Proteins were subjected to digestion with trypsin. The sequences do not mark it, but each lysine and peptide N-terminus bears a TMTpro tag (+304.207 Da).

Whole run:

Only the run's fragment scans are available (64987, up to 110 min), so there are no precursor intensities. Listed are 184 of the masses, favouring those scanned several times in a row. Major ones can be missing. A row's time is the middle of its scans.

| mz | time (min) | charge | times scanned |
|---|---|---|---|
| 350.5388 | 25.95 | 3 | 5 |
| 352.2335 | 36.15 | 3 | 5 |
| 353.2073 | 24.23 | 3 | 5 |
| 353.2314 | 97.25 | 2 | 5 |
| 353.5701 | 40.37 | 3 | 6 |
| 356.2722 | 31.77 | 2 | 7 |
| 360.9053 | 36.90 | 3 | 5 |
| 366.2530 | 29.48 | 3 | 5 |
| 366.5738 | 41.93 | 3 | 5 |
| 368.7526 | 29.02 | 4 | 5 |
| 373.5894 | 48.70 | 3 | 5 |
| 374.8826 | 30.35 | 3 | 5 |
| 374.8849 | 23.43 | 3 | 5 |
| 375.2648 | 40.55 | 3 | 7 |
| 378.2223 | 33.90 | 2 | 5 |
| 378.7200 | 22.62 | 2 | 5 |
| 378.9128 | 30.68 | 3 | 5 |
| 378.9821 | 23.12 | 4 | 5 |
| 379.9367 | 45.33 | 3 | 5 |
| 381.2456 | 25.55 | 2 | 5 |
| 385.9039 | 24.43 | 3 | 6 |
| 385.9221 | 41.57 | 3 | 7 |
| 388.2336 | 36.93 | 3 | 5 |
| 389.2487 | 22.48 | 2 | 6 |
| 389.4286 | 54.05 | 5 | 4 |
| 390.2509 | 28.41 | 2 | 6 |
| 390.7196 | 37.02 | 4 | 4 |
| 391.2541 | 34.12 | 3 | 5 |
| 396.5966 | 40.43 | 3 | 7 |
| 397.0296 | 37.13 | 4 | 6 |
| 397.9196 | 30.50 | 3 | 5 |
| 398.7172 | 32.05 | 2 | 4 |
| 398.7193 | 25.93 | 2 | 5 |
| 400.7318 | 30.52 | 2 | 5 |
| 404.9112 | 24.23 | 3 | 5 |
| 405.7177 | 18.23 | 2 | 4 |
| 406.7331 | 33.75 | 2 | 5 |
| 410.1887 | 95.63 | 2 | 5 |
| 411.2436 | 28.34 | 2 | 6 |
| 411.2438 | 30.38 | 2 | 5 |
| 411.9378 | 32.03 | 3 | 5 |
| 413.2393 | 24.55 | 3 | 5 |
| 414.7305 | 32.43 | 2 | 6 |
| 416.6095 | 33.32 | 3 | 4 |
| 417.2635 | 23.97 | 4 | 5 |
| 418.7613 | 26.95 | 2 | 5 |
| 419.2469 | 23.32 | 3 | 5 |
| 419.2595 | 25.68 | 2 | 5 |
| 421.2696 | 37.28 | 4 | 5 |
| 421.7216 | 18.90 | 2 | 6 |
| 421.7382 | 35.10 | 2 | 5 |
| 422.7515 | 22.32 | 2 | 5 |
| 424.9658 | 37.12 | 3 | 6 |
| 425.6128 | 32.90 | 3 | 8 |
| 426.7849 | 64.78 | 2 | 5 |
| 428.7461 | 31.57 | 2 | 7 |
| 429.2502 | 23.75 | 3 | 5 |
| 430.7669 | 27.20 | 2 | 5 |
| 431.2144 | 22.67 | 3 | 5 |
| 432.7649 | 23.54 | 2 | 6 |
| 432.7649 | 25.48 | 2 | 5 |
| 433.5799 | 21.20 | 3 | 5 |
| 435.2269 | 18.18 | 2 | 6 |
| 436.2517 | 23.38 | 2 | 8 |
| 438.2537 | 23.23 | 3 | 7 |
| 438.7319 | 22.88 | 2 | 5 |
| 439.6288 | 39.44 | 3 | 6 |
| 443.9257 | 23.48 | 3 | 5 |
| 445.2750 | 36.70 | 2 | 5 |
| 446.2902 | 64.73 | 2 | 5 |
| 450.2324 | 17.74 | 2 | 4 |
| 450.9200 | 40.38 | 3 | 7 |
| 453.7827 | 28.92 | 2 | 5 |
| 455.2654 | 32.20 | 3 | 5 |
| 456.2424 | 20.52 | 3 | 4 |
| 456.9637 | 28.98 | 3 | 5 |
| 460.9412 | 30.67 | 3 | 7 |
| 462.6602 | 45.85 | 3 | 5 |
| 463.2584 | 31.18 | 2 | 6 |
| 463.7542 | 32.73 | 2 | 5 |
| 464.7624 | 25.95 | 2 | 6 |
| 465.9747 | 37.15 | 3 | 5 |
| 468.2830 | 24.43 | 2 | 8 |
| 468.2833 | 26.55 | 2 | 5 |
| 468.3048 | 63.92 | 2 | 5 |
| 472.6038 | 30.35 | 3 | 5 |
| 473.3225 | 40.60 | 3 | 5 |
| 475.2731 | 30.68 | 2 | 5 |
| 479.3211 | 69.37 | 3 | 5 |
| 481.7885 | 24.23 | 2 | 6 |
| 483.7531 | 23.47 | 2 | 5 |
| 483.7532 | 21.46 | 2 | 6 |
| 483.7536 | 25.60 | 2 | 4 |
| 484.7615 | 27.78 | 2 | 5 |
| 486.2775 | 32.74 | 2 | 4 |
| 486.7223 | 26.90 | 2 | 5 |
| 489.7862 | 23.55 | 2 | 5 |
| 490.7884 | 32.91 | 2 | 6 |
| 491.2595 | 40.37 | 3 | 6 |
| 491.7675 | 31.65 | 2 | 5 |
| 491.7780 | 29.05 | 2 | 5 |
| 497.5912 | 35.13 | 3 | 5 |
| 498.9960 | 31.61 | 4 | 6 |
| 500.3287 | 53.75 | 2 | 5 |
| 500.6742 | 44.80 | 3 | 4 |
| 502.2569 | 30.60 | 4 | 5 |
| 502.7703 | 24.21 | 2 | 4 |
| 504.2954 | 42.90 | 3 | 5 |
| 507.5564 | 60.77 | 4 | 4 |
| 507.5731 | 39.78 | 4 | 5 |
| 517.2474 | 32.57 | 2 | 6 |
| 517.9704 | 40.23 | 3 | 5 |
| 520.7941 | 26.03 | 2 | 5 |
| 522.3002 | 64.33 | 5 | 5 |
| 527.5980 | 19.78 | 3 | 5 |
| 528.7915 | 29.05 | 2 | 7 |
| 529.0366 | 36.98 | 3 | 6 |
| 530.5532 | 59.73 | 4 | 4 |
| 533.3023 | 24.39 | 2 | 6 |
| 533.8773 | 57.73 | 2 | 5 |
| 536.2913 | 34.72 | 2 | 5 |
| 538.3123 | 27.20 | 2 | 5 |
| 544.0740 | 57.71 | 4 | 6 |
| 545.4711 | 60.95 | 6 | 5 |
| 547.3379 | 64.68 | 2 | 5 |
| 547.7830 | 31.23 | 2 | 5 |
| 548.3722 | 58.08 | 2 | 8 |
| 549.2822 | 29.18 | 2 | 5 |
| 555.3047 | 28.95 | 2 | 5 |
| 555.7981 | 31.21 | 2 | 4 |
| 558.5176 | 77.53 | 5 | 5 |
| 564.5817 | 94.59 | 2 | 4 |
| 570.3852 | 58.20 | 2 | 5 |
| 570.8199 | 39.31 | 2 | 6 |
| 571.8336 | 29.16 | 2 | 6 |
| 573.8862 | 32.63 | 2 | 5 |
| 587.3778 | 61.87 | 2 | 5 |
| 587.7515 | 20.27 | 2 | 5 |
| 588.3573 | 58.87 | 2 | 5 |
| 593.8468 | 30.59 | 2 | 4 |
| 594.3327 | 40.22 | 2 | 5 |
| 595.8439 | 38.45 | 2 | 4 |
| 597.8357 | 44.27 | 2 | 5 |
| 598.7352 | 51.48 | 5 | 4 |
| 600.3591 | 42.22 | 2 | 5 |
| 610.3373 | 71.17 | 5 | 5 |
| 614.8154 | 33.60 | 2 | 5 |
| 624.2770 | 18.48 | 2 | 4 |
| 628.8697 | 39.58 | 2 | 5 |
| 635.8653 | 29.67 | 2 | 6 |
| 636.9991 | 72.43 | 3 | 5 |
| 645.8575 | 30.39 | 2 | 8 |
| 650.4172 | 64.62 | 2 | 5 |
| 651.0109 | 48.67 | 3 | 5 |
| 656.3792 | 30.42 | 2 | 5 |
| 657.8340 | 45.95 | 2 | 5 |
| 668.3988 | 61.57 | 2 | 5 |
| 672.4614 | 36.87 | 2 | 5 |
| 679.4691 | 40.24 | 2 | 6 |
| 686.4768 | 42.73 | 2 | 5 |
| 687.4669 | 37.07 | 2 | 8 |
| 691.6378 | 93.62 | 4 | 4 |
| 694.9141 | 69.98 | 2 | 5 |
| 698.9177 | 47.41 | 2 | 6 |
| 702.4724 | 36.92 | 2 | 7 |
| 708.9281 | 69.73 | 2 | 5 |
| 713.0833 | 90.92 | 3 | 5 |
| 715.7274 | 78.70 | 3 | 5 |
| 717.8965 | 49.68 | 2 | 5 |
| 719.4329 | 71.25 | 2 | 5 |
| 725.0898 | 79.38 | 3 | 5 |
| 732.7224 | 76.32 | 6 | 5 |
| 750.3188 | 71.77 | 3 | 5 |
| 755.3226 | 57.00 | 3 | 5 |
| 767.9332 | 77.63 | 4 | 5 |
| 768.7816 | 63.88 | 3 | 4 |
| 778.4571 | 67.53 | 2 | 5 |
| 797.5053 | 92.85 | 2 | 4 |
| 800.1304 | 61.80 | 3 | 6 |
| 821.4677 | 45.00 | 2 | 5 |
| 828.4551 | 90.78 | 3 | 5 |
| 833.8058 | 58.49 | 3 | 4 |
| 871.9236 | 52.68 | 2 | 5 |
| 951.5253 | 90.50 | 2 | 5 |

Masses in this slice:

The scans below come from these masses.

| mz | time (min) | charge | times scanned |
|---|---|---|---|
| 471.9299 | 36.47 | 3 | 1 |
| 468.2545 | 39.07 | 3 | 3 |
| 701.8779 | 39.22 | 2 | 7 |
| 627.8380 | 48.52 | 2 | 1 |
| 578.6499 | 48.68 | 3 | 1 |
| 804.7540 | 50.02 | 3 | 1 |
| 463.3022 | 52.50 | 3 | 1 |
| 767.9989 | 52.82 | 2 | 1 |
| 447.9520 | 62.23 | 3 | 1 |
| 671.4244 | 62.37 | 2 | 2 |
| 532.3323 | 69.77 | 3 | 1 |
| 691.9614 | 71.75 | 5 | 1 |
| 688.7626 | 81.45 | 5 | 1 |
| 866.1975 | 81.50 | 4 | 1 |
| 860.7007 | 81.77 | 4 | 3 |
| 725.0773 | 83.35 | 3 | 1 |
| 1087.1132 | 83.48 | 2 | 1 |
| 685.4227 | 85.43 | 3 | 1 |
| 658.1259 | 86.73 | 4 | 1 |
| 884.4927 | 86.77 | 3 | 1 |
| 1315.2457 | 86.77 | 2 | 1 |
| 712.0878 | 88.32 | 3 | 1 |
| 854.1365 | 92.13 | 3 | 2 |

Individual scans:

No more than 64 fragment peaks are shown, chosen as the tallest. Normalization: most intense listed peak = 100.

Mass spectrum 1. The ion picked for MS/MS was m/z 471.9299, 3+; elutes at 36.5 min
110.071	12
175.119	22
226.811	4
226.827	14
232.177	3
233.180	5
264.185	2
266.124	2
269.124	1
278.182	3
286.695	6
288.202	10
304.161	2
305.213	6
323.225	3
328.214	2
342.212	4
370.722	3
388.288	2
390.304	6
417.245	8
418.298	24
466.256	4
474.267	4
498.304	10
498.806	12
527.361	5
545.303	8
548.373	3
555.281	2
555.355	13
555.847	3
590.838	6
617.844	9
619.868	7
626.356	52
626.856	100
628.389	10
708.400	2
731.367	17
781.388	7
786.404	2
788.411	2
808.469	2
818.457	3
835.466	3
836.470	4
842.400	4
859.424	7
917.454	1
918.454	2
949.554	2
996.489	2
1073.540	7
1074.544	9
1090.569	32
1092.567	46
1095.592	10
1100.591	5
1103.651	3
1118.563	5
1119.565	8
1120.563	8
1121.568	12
Peak annotations:
175.119: y1 +R
288.202: y2 +L
417.245: y3 +E
474.267: y4 +G
545.303: y5 +A
731.367: y7 +GE
859.424: y8 +Q
996.489: y9 +H
418.298: b1 +L
555.355: b2 +H
278.182: b2^2+
342.212: b3^2+ +Q
370.722: b4^2+ +G
842.400: y8-NH3
555.281: b8-NH3^2+
390.304: a1
527.361: a2
466.256: precursor-NH3^3+
110.071: H immonium
305.213: whole tag
Shortlist:
1) LHQGEAGELR (99%)

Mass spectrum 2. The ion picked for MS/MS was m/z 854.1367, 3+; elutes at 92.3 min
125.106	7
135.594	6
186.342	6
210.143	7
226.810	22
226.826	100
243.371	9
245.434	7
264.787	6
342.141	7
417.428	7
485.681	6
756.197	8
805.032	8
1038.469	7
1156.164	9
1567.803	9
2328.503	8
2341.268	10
Peak annotations: no ion series assigned
Shortlist: none found

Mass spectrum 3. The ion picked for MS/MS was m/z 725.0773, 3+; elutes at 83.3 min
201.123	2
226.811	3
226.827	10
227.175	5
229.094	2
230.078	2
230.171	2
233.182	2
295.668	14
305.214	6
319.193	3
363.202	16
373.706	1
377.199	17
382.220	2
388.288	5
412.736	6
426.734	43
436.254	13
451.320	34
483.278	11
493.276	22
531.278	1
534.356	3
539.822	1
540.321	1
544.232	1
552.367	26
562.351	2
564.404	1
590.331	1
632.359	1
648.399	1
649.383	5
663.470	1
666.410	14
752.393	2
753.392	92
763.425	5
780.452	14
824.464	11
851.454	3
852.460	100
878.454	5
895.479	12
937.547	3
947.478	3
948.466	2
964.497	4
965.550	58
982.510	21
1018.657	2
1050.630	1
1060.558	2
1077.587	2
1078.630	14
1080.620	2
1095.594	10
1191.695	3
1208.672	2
Peak annotations:
451.320: y1 +K
552.367: y2 +T
666.410: y3 +N
780.452: y4 +N
895.479: y5 +D
982.510: y6 +S
1095.594: y7 +I
1208.672: y8 +I
436.254: b1 +M
493.276: b2 +G
590.331: b3 +P
753.392: b4 +Y
852.460: b5 +V
965.550: b6 +L
1078.630: b7 +I
534.356: y2-H2O
648.399: y3-H2O
649.383: y3-NH3
763.425: y4-NH3
382.220: y4-NH3^2+
878.454: y5-NH3
964.497: y6-H2O
1077.587: y7-H2O
824.464: a5
937.547: a6
1050.630: a7
201.123: internal IS
227.175: internal LI
229.094: internal NN
230.078: internal DN
305.214: whole tag
Shortlist:
1) MGPYVLIISDNNTK (99%)

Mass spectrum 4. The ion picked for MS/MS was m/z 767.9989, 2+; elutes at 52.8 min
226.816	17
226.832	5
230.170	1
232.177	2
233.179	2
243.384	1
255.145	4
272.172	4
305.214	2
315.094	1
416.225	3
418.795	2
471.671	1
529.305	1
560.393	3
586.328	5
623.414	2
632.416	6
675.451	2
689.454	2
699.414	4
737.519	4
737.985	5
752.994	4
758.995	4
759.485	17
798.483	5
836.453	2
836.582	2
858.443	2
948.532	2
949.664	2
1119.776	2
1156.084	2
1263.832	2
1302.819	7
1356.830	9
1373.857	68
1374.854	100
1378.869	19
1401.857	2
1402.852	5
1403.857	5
Peak annotations:
272.172: y2 +PR
416.225: y4 +GS
529.305: y5 +I
586.328: y6 +G
699.414: y7 +I
798.483: y8 +V
737.519: b1 +K
836.582: b2 +V
949.664: b3 +I
1119.776: b5 +GI
560.393: b5^2+
1263.832: b7 +GS
632.416: b7^2+
255.145: y2-NH3
623.414: b7-H2O^2+
758.995: precursor-H2O^2+
759.485: precursor-NH3^2+
305.214: whole tag
Shortlist:
1) KVIGIGSPR (99%)

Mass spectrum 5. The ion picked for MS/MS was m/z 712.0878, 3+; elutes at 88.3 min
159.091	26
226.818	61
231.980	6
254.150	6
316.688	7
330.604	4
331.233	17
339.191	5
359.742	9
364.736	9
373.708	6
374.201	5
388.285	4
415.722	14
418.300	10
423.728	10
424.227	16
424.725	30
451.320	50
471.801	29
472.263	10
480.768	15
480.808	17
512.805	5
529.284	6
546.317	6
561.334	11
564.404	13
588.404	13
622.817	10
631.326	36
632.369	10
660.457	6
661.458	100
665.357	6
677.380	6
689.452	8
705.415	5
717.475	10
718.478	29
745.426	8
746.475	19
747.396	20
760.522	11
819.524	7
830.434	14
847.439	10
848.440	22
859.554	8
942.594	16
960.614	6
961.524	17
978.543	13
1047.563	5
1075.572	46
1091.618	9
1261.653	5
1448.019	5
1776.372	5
Peak annotations:
451.320: y1 +K
564.404: y2 +L
661.458: y3 +P
331.233: y3^2+
760.522: y4 +V
561.334: b3 +GAQ
632.369: b4 +A
747.396: b5 +D
848.440: b6 +T
961.524: b7 +L
1075.572: b8 +N
1261.653: b9 +W
830.434: b6-H2O
159.091: W immonium
Shortlist:
1) GAQADTLNWLVPLK (99%)
Probable co-eluting peptide: DTGVSTLLLITPGIK [z=3] - b4 677.380, y4 718.478, y5 819.524, b7 978.543

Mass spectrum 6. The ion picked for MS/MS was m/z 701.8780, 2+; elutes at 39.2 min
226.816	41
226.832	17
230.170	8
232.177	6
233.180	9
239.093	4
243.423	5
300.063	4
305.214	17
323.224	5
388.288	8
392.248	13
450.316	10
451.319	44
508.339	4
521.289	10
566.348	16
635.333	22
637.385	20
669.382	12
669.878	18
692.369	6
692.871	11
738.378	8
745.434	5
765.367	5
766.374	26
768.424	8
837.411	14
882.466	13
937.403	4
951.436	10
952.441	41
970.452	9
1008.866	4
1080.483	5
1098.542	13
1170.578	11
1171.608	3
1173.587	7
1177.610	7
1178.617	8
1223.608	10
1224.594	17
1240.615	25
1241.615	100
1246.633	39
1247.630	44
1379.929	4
Peak annotations:
451.319: y1 +K
566.348: y2 +D
637.385: y3 +A
768.424: y4 +M
882.466: y5 +N
392.248: b1 +S
521.289: b2 +E
635.333: b3 +N
766.374: b4 +M
837.411: b5 +A
952.441: b6 +D
738.378: a4
692.871: precursor-H2O^2+
305.214: whole tag
Shortlist:
1) SENMADK (99%)

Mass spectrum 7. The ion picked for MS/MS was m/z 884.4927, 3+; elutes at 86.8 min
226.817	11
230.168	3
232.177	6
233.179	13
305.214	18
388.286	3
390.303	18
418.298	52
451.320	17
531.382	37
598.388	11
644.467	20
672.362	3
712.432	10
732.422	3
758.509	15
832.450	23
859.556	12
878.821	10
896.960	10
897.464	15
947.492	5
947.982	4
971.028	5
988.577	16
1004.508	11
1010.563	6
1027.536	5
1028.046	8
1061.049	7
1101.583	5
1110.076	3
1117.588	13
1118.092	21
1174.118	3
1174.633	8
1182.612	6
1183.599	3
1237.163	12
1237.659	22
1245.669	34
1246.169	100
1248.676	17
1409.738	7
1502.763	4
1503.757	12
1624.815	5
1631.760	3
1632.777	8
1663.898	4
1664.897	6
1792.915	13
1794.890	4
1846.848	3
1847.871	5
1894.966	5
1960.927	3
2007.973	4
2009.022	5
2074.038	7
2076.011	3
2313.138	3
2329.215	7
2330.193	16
Peak annotations:
451.320: y1 +K
598.388: y2 +F
712.432: y3 +N
988.577: y5 +LY
1182.612: y7 +GD[+21.9819]
1409.738: y10 +GGI
1624.815: y12 +SQ
1792.915: y14 +PA
896.960: y14^2+
947.492: y15^2+ +T
1004.508: y16^2+ +N
1061.049: y17^2+ +I
1117.588: y18^2+ +L
418.298: b1 +I
531.382: b2 +L
644.467: b3 +I
758.509: b4 +N
859.556: b5 +T
1663.898: b14
390.303: a1
878.821: precursor-NH3^3+
305.214: whole tag
897.464: y14^2+ isotope
1118.092: y18^2+ isotope
1664.897: b14 isotope
Shortlist:
1) ILINTPASQGGIGDLYNFK with a sodium ion in place of a proton (+21.982 Da); the site is not settled (90%)

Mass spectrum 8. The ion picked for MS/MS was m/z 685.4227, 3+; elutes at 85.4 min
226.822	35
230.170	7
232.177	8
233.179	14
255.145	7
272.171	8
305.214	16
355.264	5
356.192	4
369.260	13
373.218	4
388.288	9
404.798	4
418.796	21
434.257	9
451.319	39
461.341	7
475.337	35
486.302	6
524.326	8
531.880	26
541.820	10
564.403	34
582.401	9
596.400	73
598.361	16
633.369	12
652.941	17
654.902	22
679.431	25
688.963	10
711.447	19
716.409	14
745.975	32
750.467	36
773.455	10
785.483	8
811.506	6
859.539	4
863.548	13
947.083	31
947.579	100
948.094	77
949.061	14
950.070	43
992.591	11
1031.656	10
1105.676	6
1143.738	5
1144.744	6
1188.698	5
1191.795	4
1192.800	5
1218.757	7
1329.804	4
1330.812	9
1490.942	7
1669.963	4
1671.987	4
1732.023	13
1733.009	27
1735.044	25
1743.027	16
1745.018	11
Peak annotations:
272.171: y2 +PR
373.218: y3 +T
486.302: y4 +L
633.369: y5 +F
859.539: y7 +LI
1188.698: y10 +SEL
434.257: b1 +E
541.820: b4^2+ +KSE
598.361: b5^2+ +L
654.902: b6^2+ +L
711.447: b7^2+ +I
255.145: y2-NH3
356.192: y3-NH3
305.214: whole tag
Shortlist:
1) EKSELLIFLTPR (90%)
Probable co-eluting peptide: KVLLEIADLK [z=3] - y1 451.319, y2 564.403, y3 679.431, y4 750.467, y5 863.548, y6 992.591, y7 1105.676, b5 1191.795, y8 1218.757, b8 1490.942

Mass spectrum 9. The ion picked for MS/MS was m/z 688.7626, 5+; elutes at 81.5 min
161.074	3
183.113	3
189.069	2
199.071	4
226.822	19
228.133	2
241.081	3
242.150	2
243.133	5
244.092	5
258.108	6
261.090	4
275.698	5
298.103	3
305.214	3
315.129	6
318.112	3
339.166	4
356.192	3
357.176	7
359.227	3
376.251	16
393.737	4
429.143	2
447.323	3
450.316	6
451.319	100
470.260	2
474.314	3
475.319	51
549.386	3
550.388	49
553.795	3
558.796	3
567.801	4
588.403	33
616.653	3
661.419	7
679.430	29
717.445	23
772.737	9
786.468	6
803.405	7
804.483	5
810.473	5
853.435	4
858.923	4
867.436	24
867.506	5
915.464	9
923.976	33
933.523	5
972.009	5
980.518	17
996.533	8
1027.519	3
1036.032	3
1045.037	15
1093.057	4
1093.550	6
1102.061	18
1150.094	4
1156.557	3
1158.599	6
Peak annotations:
451.319: y1 +K
550.388: y2 +V
275.698: y2^2+
679.430: y3 +E
810.473: y4 +M
996.533: y6 +EG
376.251: b1 +A
475.319: b2 +V
588.403: b3 +I
717.445: b4 +E
804.483: b5 +S
933.523: b6 +E
803.405: b12^2+
867.436: b13^2+ +Q
923.976: b14^2+ +L
980.518: b15^2+ +L
1045.037: b16^2+ +E
1102.061: b17^2+ +N
1158.599: b18^2+ +L
661.419: y3-H2O
553.795: y7-H2O^2+
786.468: b5-H2O
858.923: b13-NH3^2+
915.464: b14-NH3^2+
972.009: b15-NH3^2+
1036.032: b16-H2O^2+
1093.057: b17-H2O^2+
1093.550: b17-NH3^2+
1150.094: b18-NH3^2+
447.323: a2
161.074: internal GM-CO
189.069: internal GM
228.133: internal NL
242.150: internal QL
243.133: internal IE
244.092: internal EN
258.108: internal QE
261.090: internal ME
315.129: internal QEG
318.112: internal EGM
356.192: internal NLQ
357.176: internal DQL
470.260: internal DQLL
305.214: whole tag
Shortlist:
1) AVIESENSAERDQLLENLQEGMEVK (99%)

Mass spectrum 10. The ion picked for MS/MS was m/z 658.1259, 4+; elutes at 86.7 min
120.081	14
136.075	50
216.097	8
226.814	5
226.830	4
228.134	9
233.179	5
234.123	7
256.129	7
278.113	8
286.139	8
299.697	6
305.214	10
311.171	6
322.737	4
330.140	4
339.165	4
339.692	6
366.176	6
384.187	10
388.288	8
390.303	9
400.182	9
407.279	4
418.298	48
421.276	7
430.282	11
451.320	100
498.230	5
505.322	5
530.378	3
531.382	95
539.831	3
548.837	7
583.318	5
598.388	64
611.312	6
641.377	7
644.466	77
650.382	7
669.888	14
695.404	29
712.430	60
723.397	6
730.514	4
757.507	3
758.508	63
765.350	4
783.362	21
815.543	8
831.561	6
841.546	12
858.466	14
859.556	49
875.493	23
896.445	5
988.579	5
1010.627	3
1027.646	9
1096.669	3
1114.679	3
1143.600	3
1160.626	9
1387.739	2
Against scan 7, the neutral mass is about 21.98 Da lighter. Shared peaks include scan 7's b2, b3, b4, b5, y1, y2, y3 and y5. Shifted by that mass: scan 7's y7 to 1160.626.
Peak annotations:
451.320: y1 +K
598.388: y2 +F
299.697: y2^2+
712.430: y3 +N
875.493: y4 +Y
988.579: y5 +L
1160.626: y7 +GD
418.298: b1 +I
531.382: b2 +L
644.466: b3 +I
758.508: b4 +N
859.556: b5 +T
1027.646: b7 +PA
1114.679: b8 +S
695.404: y3-NH3
858.466: y4-NH3
1143.600: y7-NH3
841.546: b5-H2O
1010.627: b7-NH3
1096.669: b8-H2O
390.303: a1
730.514: a4
831.561: a5
216.097: internal NT
228.134: internal IN
256.129: internal PAS
278.113: internal YN
286.139: internal IGD
330.140: internal SQGG
384.187: internal NTPA
498.230: internal PASQGG
120.081: F immonium
136.075: Y immonium
305.214: whole tag
Shortlist:
1) ILINTPASQGGIGDLYNFK (99%)

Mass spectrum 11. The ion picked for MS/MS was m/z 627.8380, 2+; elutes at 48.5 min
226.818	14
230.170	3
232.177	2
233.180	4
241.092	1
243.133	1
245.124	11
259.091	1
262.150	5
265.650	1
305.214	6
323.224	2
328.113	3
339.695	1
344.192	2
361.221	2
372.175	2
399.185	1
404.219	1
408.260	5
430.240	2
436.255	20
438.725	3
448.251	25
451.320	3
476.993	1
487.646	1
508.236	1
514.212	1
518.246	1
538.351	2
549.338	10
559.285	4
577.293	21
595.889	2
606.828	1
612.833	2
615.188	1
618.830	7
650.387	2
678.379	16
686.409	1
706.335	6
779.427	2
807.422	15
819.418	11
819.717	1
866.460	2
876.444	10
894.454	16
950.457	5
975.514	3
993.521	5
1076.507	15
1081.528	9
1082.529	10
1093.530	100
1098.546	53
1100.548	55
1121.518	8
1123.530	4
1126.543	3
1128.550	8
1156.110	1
Peak annotations:
262.150: y2 +SR
361.221: y3 +V
448.251: y4 +S
577.293: y5 +E
706.335: y6 +E
819.418: y7 +I
436.255: b1 +M
549.338: b2 +I
678.379: b3 +E
807.422: b4 +E
894.454: b5 +S
993.521: b6 +V
245.124: y2-NH3
344.192: y3-NH3
430.240: y4-H2O
559.285: y5-H2O
876.444: b5-H2O
975.514: b6-H2O
408.260: a1
650.387: a3
779.427: a4
866.460: a5
618.830: precursor-H2O^2+
372.175: internal IEE
305.214: whole tag
Shortlist:
1) MIEESVSR (99%)

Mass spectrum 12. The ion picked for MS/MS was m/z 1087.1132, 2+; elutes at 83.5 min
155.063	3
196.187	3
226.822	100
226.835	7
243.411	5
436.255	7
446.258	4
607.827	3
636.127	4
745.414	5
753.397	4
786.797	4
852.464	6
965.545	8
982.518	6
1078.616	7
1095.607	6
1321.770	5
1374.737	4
The same neutral mass as scan 3, in a different charge state and at about the same time. Shared peaks include scan 3's b1, b4, b5, b6, b7, y6 and y7.
Peak annotations:
982.518: y6
1095.607: y7 +I
1321.770: y9 +LI
436.255: b1 +M
753.397: b4 +GPY
852.464: b5 +V
965.545: b6 +L
1078.616: b7 +I
Shortlist:
1) MGPYVLIISDNNTK (80%)
2) M[+15.9949]GPFVLIISDNNTK (10%)
More than one peptide fits the precursor and some of the fragments.

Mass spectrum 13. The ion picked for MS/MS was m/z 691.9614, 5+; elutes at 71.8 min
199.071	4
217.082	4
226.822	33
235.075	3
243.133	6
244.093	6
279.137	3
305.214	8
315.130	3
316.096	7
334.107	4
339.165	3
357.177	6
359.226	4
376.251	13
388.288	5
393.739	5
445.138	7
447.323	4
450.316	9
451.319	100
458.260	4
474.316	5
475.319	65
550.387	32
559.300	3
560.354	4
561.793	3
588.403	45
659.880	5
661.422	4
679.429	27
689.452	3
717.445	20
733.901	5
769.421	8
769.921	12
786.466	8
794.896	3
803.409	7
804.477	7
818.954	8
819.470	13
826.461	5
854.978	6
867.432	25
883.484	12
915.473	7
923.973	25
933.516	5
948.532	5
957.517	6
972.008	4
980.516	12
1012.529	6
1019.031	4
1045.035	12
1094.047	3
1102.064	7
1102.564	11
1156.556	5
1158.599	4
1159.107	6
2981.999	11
Against scan 9, the neutral mass is about 15.99 Da heavier. Recurring here: that scan's b14^2+, b15^2+, b16^2+, b17^2+, b18^2+, y1, y2 and y3. Shifted by that mass: scan 9's y4 to 826.461, y6 to 1012.529.
Peak annotations:
451.319: y1 +K
550.387: y2 +V
679.429: y3 +E
826.461: y4 +M[+15.9949]
883.484: y5 +G
1012.529: y6 +E
376.251: b1 +A
475.319: b2 +V
588.403: b3 +I
717.445: b4 +E
804.477: b5 +S
933.516: b6 +E
803.409: b12^2+
867.432: b13^2+ +Q
923.973: b14^2+ +L
980.516: b15^2+ +L
1045.035: b16^2+ +E
1102.064: b17^2+ +N
1158.599: b18^2+ +L
661.422: y3-H2O
948.532: y6-CH4SO
561.793: y7-H2O^2+
786.466: b5-H2O
794.896: b12-NH3^2+
972.008: b15-NH3^2+
447.323: a2
689.452: a4
199.071: internal ES-H2O
217.082: internal ES
243.133: internal IE
244.093: internal EN
315.130: internal QEG
316.096: internal EGM[+15.9949]-H2O
334.107: internal EGM[+15.9949]
357.177: internal DQL
305.214: whole tag
1102.564: b17^2+ isotope
1159.107: b18^2+ isotope
Shortlist:
1) AVIESENSAERDQLLENLQEGM[+15.9949]EVK (99%)

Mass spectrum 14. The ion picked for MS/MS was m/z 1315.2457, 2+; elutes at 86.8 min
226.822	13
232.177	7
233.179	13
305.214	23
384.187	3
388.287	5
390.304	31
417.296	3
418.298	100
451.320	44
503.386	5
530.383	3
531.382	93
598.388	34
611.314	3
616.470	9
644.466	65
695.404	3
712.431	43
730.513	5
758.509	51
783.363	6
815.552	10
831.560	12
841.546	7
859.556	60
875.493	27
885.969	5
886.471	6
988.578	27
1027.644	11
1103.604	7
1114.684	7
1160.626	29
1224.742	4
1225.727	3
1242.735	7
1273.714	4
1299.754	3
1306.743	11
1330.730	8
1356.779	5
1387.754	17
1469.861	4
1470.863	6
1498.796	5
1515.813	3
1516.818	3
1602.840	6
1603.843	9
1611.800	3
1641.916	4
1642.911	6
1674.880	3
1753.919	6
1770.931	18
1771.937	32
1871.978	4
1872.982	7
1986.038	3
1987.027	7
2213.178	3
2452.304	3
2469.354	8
The same neutral mass as scan 10, at another charge and at about the same time. Recurring here: that scan's b7, b8, y1, y2, y3, y4, y5 and y7.
Peak annotations:
451.320: y1 +K
598.388: y2 +F
712.431: y3 +N
875.493: y4 +Y
988.578: y5 +L
1103.604: y6 +D
1160.626: y7 +G
1273.714: y8 +I
1330.730: y9 +G
1387.754: y10 +G
1515.813: y11 +Q
1602.840: y12 +S
1770.931: y14 +PA
885.969: y14^2+
1871.978: y15 +T
1986.038: y16 +N
418.298: b1 +I
531.382: b2 +L
644.466: b3 +I
758.509: b4 +N
859.556: b5 +T
1027.644: b7 +PA
1114.684: b8 +S
1242.735: b9 +Q
1299.754: b10 +G
1356.779: b11 +G
1469.861: b12 +I
1641.916: b14 +GD
695.404: y3-NH3
1498.796: y11-NH3
1753.919: y14-NH3
841.546: b5-H2O
390.304: a1
503.386: a2
616.470: a3
730.513: a4
831.560: a5
1306.743: precursor-NH3^2+
384.187: internal NTPA
305.214: whole tag
886.471: y14^2+ isotope
1470.863: b12 isotope
1516.818: y11 isotope
1603.843: y12 isotope
1642.911: b14 isotope
1771.937: y14 isotope
1872.982: y15 isotope
1987.027: y16 isotope
Shortlist:
1) ILINTPASQGGIGDLYNFK (99%)

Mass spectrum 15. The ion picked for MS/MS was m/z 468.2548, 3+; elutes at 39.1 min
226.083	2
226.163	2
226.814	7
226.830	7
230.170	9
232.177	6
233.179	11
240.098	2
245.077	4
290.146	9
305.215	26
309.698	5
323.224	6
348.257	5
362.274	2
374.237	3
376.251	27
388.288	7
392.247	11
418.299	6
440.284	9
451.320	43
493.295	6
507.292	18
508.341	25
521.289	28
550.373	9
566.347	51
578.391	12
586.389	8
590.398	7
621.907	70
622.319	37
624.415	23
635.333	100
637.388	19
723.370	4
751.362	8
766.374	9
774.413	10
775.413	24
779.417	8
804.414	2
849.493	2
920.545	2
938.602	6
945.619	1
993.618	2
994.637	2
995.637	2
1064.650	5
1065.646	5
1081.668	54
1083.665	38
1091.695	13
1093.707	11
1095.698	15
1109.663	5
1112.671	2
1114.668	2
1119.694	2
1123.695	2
Same neutral mass as scan 6, in a different charge state and at about the same time. The peaks in common include scan 6's b1, b2, b3, b4, y1, y2 and y3.
Peak annotations:
451.320: y1 +K
226.163: y1^2+
566.347: y2 +D
637.388: y3 +A
392.247: b1 +S
521.289: b2 +E
635.333: b3 +N
766.374: b4 +M
493.295: a2
305.215: whole tag
Shortlist:
1) SENMADK (98%)

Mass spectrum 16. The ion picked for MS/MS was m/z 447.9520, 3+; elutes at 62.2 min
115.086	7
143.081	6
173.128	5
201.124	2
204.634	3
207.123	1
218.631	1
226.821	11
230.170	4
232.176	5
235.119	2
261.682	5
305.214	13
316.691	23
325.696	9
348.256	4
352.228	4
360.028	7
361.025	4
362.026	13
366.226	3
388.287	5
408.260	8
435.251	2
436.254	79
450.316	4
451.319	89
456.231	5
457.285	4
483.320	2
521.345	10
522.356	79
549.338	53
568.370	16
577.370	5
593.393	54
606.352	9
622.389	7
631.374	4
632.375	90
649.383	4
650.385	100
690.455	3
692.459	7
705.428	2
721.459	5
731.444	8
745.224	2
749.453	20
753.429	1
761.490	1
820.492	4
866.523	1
Peak annotations:
451.319: y1 +K
522.356: y2 +A
261.682: y2^2+
593.393: y3 +A
692.459: y4 +V
436.254: b1 +M
549.338: b2 +I
650.385: b3 +T
749.453: b4 +V
820.492: b5 +A
632.375: b3-H2O
731.444: b4-H2O
408.260: a1
521.345: a2
622.389: a3
721.459: a4
115.086: internal AA-CO
143.081: internal AA
173.128: internal TV-CO
201.124: internal TV
305.214: whole tag
Shortlist:
1) MITVAAK (99%)

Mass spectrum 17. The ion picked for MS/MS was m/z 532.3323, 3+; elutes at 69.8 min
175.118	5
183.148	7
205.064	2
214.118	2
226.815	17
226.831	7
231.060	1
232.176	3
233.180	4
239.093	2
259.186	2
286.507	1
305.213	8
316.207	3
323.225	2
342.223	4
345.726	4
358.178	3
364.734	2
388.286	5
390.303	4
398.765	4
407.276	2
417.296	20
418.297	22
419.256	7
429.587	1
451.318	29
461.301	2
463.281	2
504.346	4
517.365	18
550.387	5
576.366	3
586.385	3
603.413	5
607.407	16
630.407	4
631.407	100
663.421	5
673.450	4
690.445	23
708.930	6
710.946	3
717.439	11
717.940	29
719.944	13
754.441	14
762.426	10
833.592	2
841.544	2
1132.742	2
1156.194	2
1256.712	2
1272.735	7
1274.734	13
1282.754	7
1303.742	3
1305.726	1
Peak annotations:
451.318: y1 +K
550.387: y2 +V
607.407: y3 +G
754.441: y4 +M[+15.9949]
418.297: b1 +I
517.365: b2 +V
631.407: b3 +N
841.544: b5 +PI
690.445: y4-CH4SO
390.303: a1
603.413: a3
205.064: internal M[+15.9949]G
214.118: internal VN
358.178: internal PIM[+15.9949]
305.213: whole tag
Shortlist:
1) IVNPIM[+15.9949]GVK (99%)

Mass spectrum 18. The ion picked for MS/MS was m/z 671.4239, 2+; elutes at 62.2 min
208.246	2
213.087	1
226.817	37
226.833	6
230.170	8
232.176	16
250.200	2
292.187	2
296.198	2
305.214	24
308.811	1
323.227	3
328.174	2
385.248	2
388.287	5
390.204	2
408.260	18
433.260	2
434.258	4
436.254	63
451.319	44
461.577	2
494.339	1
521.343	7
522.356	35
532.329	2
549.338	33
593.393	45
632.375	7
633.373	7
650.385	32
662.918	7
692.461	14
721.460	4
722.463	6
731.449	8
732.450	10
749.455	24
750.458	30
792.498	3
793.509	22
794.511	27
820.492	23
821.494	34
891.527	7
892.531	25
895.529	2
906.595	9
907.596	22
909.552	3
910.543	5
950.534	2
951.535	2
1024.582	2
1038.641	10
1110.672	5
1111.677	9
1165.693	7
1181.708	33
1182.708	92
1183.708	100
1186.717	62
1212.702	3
Same neutral mass as scan 16, at another charge and at about the same time. The peaks in common include that scan's b2, b3, b4, b5, y1, y2, y3 and y4.
Peak annotations:
451.319: y1 +K
522.356: y2 +A
593.393: y3 +A
692.461: y4 +V
793.509: y5 +T
906.595: y6 +I
436.254: b1 +M
549.338: b2 +I
650.385: b3 +T
749.455: b4 +V
820.492: b5 +A
891.527: b6 +A
632.375: b3-H2O
731.449: b4-H2O
408.260: a1
521.343: a2
721.460: a4
792.498: a5
305.214: whole tag
Shortlist:
1) MITVAAK (99%)

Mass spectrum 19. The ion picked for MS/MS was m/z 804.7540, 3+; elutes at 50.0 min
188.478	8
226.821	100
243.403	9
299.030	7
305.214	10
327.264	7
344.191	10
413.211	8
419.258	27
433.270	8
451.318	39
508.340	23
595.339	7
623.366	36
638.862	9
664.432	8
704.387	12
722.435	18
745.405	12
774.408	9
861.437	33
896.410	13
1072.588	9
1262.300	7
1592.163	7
Peak annotations:
451.318: y1 +K
508.340: y2 +G
623.366: y3 +D
722.435: y4 +V
419.258: b1 +N
774.408: b5
861.437: b6 +S
305.214: whole tag
Shortlist:
1) NPGNSSPITSESNTVDGK (90%)

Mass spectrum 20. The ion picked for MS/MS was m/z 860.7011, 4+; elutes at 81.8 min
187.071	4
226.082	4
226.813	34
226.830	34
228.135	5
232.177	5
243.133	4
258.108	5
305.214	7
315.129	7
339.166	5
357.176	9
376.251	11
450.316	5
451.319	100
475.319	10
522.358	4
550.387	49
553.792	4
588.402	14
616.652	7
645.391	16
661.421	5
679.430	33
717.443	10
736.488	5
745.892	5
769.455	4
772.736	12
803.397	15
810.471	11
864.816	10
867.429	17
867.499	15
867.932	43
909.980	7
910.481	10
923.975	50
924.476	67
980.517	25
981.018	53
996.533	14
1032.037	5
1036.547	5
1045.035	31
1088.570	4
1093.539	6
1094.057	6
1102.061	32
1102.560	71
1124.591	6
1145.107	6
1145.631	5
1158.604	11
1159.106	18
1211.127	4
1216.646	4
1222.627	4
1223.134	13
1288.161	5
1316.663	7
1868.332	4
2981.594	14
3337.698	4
Same neutral mass as scan 9, at another charge and at about the same time. Shared peaks include that scan's b16^2+, b17^2+, b18^2+, y1, y2, y3, y4 and y6.
Peak annotations:
451.319: y1 +K
550.387: y2 +V
679.430: y3 +E
810.471: y4 +M
867.499: y5 +G
996.533: y6 +E
1124.591: y7 +Q
376.251: b1 +A
475.319: b2 +V
588.402: b3 +I
717.443: b4 +E
745.892: b11^2+
803.397: b12^2+ +D
867.429: b13^2+ +Q
923.975: b14^2+ +L
980.517: b15^2+ +L
1045.035: b16^2+ +E
1102.061: b17^2+ +N
1158.604: b18^2+ +L
1222.627: b19^2+ +Q
661.421: y3-H2O
553.792: y7-H2O^2+
1316.663: b10-H2O
1093.539: b17-NH3^2+
187.071: internal EG
228.135: internal NL
243.133: internal IE
258.108: internal QE
315.129: internal QEG
357.176: internal DQL
305.214: whole tag
924.476: b14^2+ isotope
981.018: b15^2+ isotope
1102.560: b17^2+ isotope
1159.106: b18^2+ isotope
Shortlist:
1) AVIESENSAERDQLLENLQEGMEVK (99%)

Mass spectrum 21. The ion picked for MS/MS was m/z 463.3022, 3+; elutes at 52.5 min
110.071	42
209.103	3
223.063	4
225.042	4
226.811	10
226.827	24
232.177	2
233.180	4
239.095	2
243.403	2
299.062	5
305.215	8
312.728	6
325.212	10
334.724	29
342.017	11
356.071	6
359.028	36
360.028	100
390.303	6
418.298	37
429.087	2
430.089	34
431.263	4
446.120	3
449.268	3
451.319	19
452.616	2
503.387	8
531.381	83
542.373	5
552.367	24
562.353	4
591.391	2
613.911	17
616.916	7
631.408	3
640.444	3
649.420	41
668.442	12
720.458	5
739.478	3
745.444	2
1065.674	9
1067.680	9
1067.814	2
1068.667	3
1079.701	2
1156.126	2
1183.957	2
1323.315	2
Peak annotations:
451.319: y1 +K
552.367: y2 +T
649.420: y3 +P
325.212: y3^2+
720.458: y4 +A
418.298: b1 +L
531.381: b2 +I
668.442: b3 +H
334.724: b3^2+
739.478: b4 +A
631.408: y3-H2O
390.303: a1
503.387: a2
640.444: a3
209.103: internal HA
110.071: H immonium
305.215: whole tag
Shortlist:
1) LIHAPTK (99%)

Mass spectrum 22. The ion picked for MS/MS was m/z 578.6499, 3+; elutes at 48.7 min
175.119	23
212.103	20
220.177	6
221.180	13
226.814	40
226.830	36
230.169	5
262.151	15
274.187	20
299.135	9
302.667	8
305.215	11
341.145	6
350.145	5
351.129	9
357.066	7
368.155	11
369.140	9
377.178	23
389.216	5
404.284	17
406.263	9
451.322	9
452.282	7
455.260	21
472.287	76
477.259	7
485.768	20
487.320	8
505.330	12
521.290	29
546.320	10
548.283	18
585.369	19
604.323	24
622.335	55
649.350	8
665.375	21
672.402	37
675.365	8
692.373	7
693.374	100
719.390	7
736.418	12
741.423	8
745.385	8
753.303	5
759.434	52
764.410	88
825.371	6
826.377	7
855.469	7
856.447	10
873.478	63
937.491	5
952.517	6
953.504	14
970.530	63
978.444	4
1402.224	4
Peak annotations:
175.119: y1 +R
274.187: y2 +V
472.287: y4 +PT
585.369: y5 +L
672.402: y6 +S
759.434: y7 +S
873.478: y8 +N
970.530: y9 +P
485.768: y9^2+
406.263: b1 +T
521.290: b2 +D
622.335: b3 +T
693.374: b4 +A
764.410: b5 +A
455.260: y4-NH3
741.423: y7-H2O
855.469: y8-H2O
856.447: y8-NH3
952.517: y9-H2O
953.504: y9-NH3
477.259: y9-NH3^2+
604.323: b3-H2O
675.365: b4-H2O
665.375: a4
736.418: a5
212.103: internal PN
299.135: internal PNS
305.215: whole tag
Shortlist:
1) TDTAAPNSSLPTVR (99%)

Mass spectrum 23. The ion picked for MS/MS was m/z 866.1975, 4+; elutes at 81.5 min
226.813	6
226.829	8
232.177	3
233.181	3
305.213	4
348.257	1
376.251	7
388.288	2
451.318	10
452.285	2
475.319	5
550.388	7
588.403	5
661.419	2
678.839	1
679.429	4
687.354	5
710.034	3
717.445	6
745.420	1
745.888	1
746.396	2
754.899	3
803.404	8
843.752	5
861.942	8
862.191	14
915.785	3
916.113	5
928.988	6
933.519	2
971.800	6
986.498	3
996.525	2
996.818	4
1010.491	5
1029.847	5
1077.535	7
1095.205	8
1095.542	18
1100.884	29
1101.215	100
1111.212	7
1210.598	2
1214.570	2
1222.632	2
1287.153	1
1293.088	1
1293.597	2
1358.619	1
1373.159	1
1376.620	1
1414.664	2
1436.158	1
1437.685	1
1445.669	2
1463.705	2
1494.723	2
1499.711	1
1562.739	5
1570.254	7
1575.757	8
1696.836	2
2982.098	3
Compared with scan 9, this peptide measures about 21.98 Da heavier. Shared peaks include that scan's b1, b2, b3, b4, b6, b12^2+, y1 and y2.
Peak annotations:
451.318: y1 +K
550.388: y2 +V
687.354: y9^2+
928.988: y13^2+
986.498: y14^2+ +D
710.034: y15^3+ +R
843.752: y19^3+
1373.159: y21^2+ +SE
915.785: y21^3+
1437.685: y22^2+ +E
376.251: b1 +A
475.319: b2 +V
588.403: b3 +I
717.445: b4 +E
933.519: b6 +SE
745.888: b11^2+
803.404: b12^2+ +D
1222.632: b19^2+
1287.153: b20^2+ +E
678.839: y9-NH3^2+
348.257: a1
861.942: precursor-NH3^4+
305.213: whole tag
746.396: b11^2+ isotope
862.191: precursor-NH3^4+ isotope
916.113: y21^3+ isotope
Shortlist:
1) AVIESENSAERDQLLENLQEGMEVK, carrying a sodium ion in place of a proton (+21.982 Da) at an undetermined site (90%)

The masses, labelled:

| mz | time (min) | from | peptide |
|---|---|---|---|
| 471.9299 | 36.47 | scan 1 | LHQGEAGELR |
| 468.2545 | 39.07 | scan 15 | SENMADK |
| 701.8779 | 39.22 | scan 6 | SENMADK |
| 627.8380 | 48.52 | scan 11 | MIEESVSR |
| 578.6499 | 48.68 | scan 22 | TDTAAPNSSLPTVR |
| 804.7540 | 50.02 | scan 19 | NPGNSSPITSESNTVDGK |
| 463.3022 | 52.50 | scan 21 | LIHAPTK |
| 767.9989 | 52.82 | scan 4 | KVIGIGSPR |
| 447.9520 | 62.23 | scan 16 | MITVAAK |
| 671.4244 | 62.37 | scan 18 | MITVAAK |
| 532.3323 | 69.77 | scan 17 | IVNPIM[+15.9949]GVK |
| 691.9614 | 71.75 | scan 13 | AVIESENSAERDQLLENLQEGM[+15.9949]EVK |
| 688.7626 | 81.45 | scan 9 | AVIESENSAERDQLLENLQEGMEVK |
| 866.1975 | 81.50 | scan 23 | AVIESENSAERDQLLENLQEGMEVK with a sodium ion in place of a proton (+21.982 Da); the site is not settled |
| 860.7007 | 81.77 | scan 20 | AVIESENSAERDQLLENLQEGMEVK |
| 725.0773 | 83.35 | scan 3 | MGPYVLIISDNNTK |
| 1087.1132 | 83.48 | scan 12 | MGPYVLIISDNNTK (uncertain) |
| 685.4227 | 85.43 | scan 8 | EKSELLIFLTPR |
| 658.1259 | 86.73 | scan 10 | ILINTPASQGGIGDLYNFK |
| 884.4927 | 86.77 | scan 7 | ILINTPASQGGIGDLYNFK and a sodium ion in place of a proton (+21.982 Da), position not fixed by the fragments |
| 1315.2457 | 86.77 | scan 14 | ILINTPASQGGIGDLYNFK |
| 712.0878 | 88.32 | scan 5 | GAQADTLNWLVPLK |
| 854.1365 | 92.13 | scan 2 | not assigned |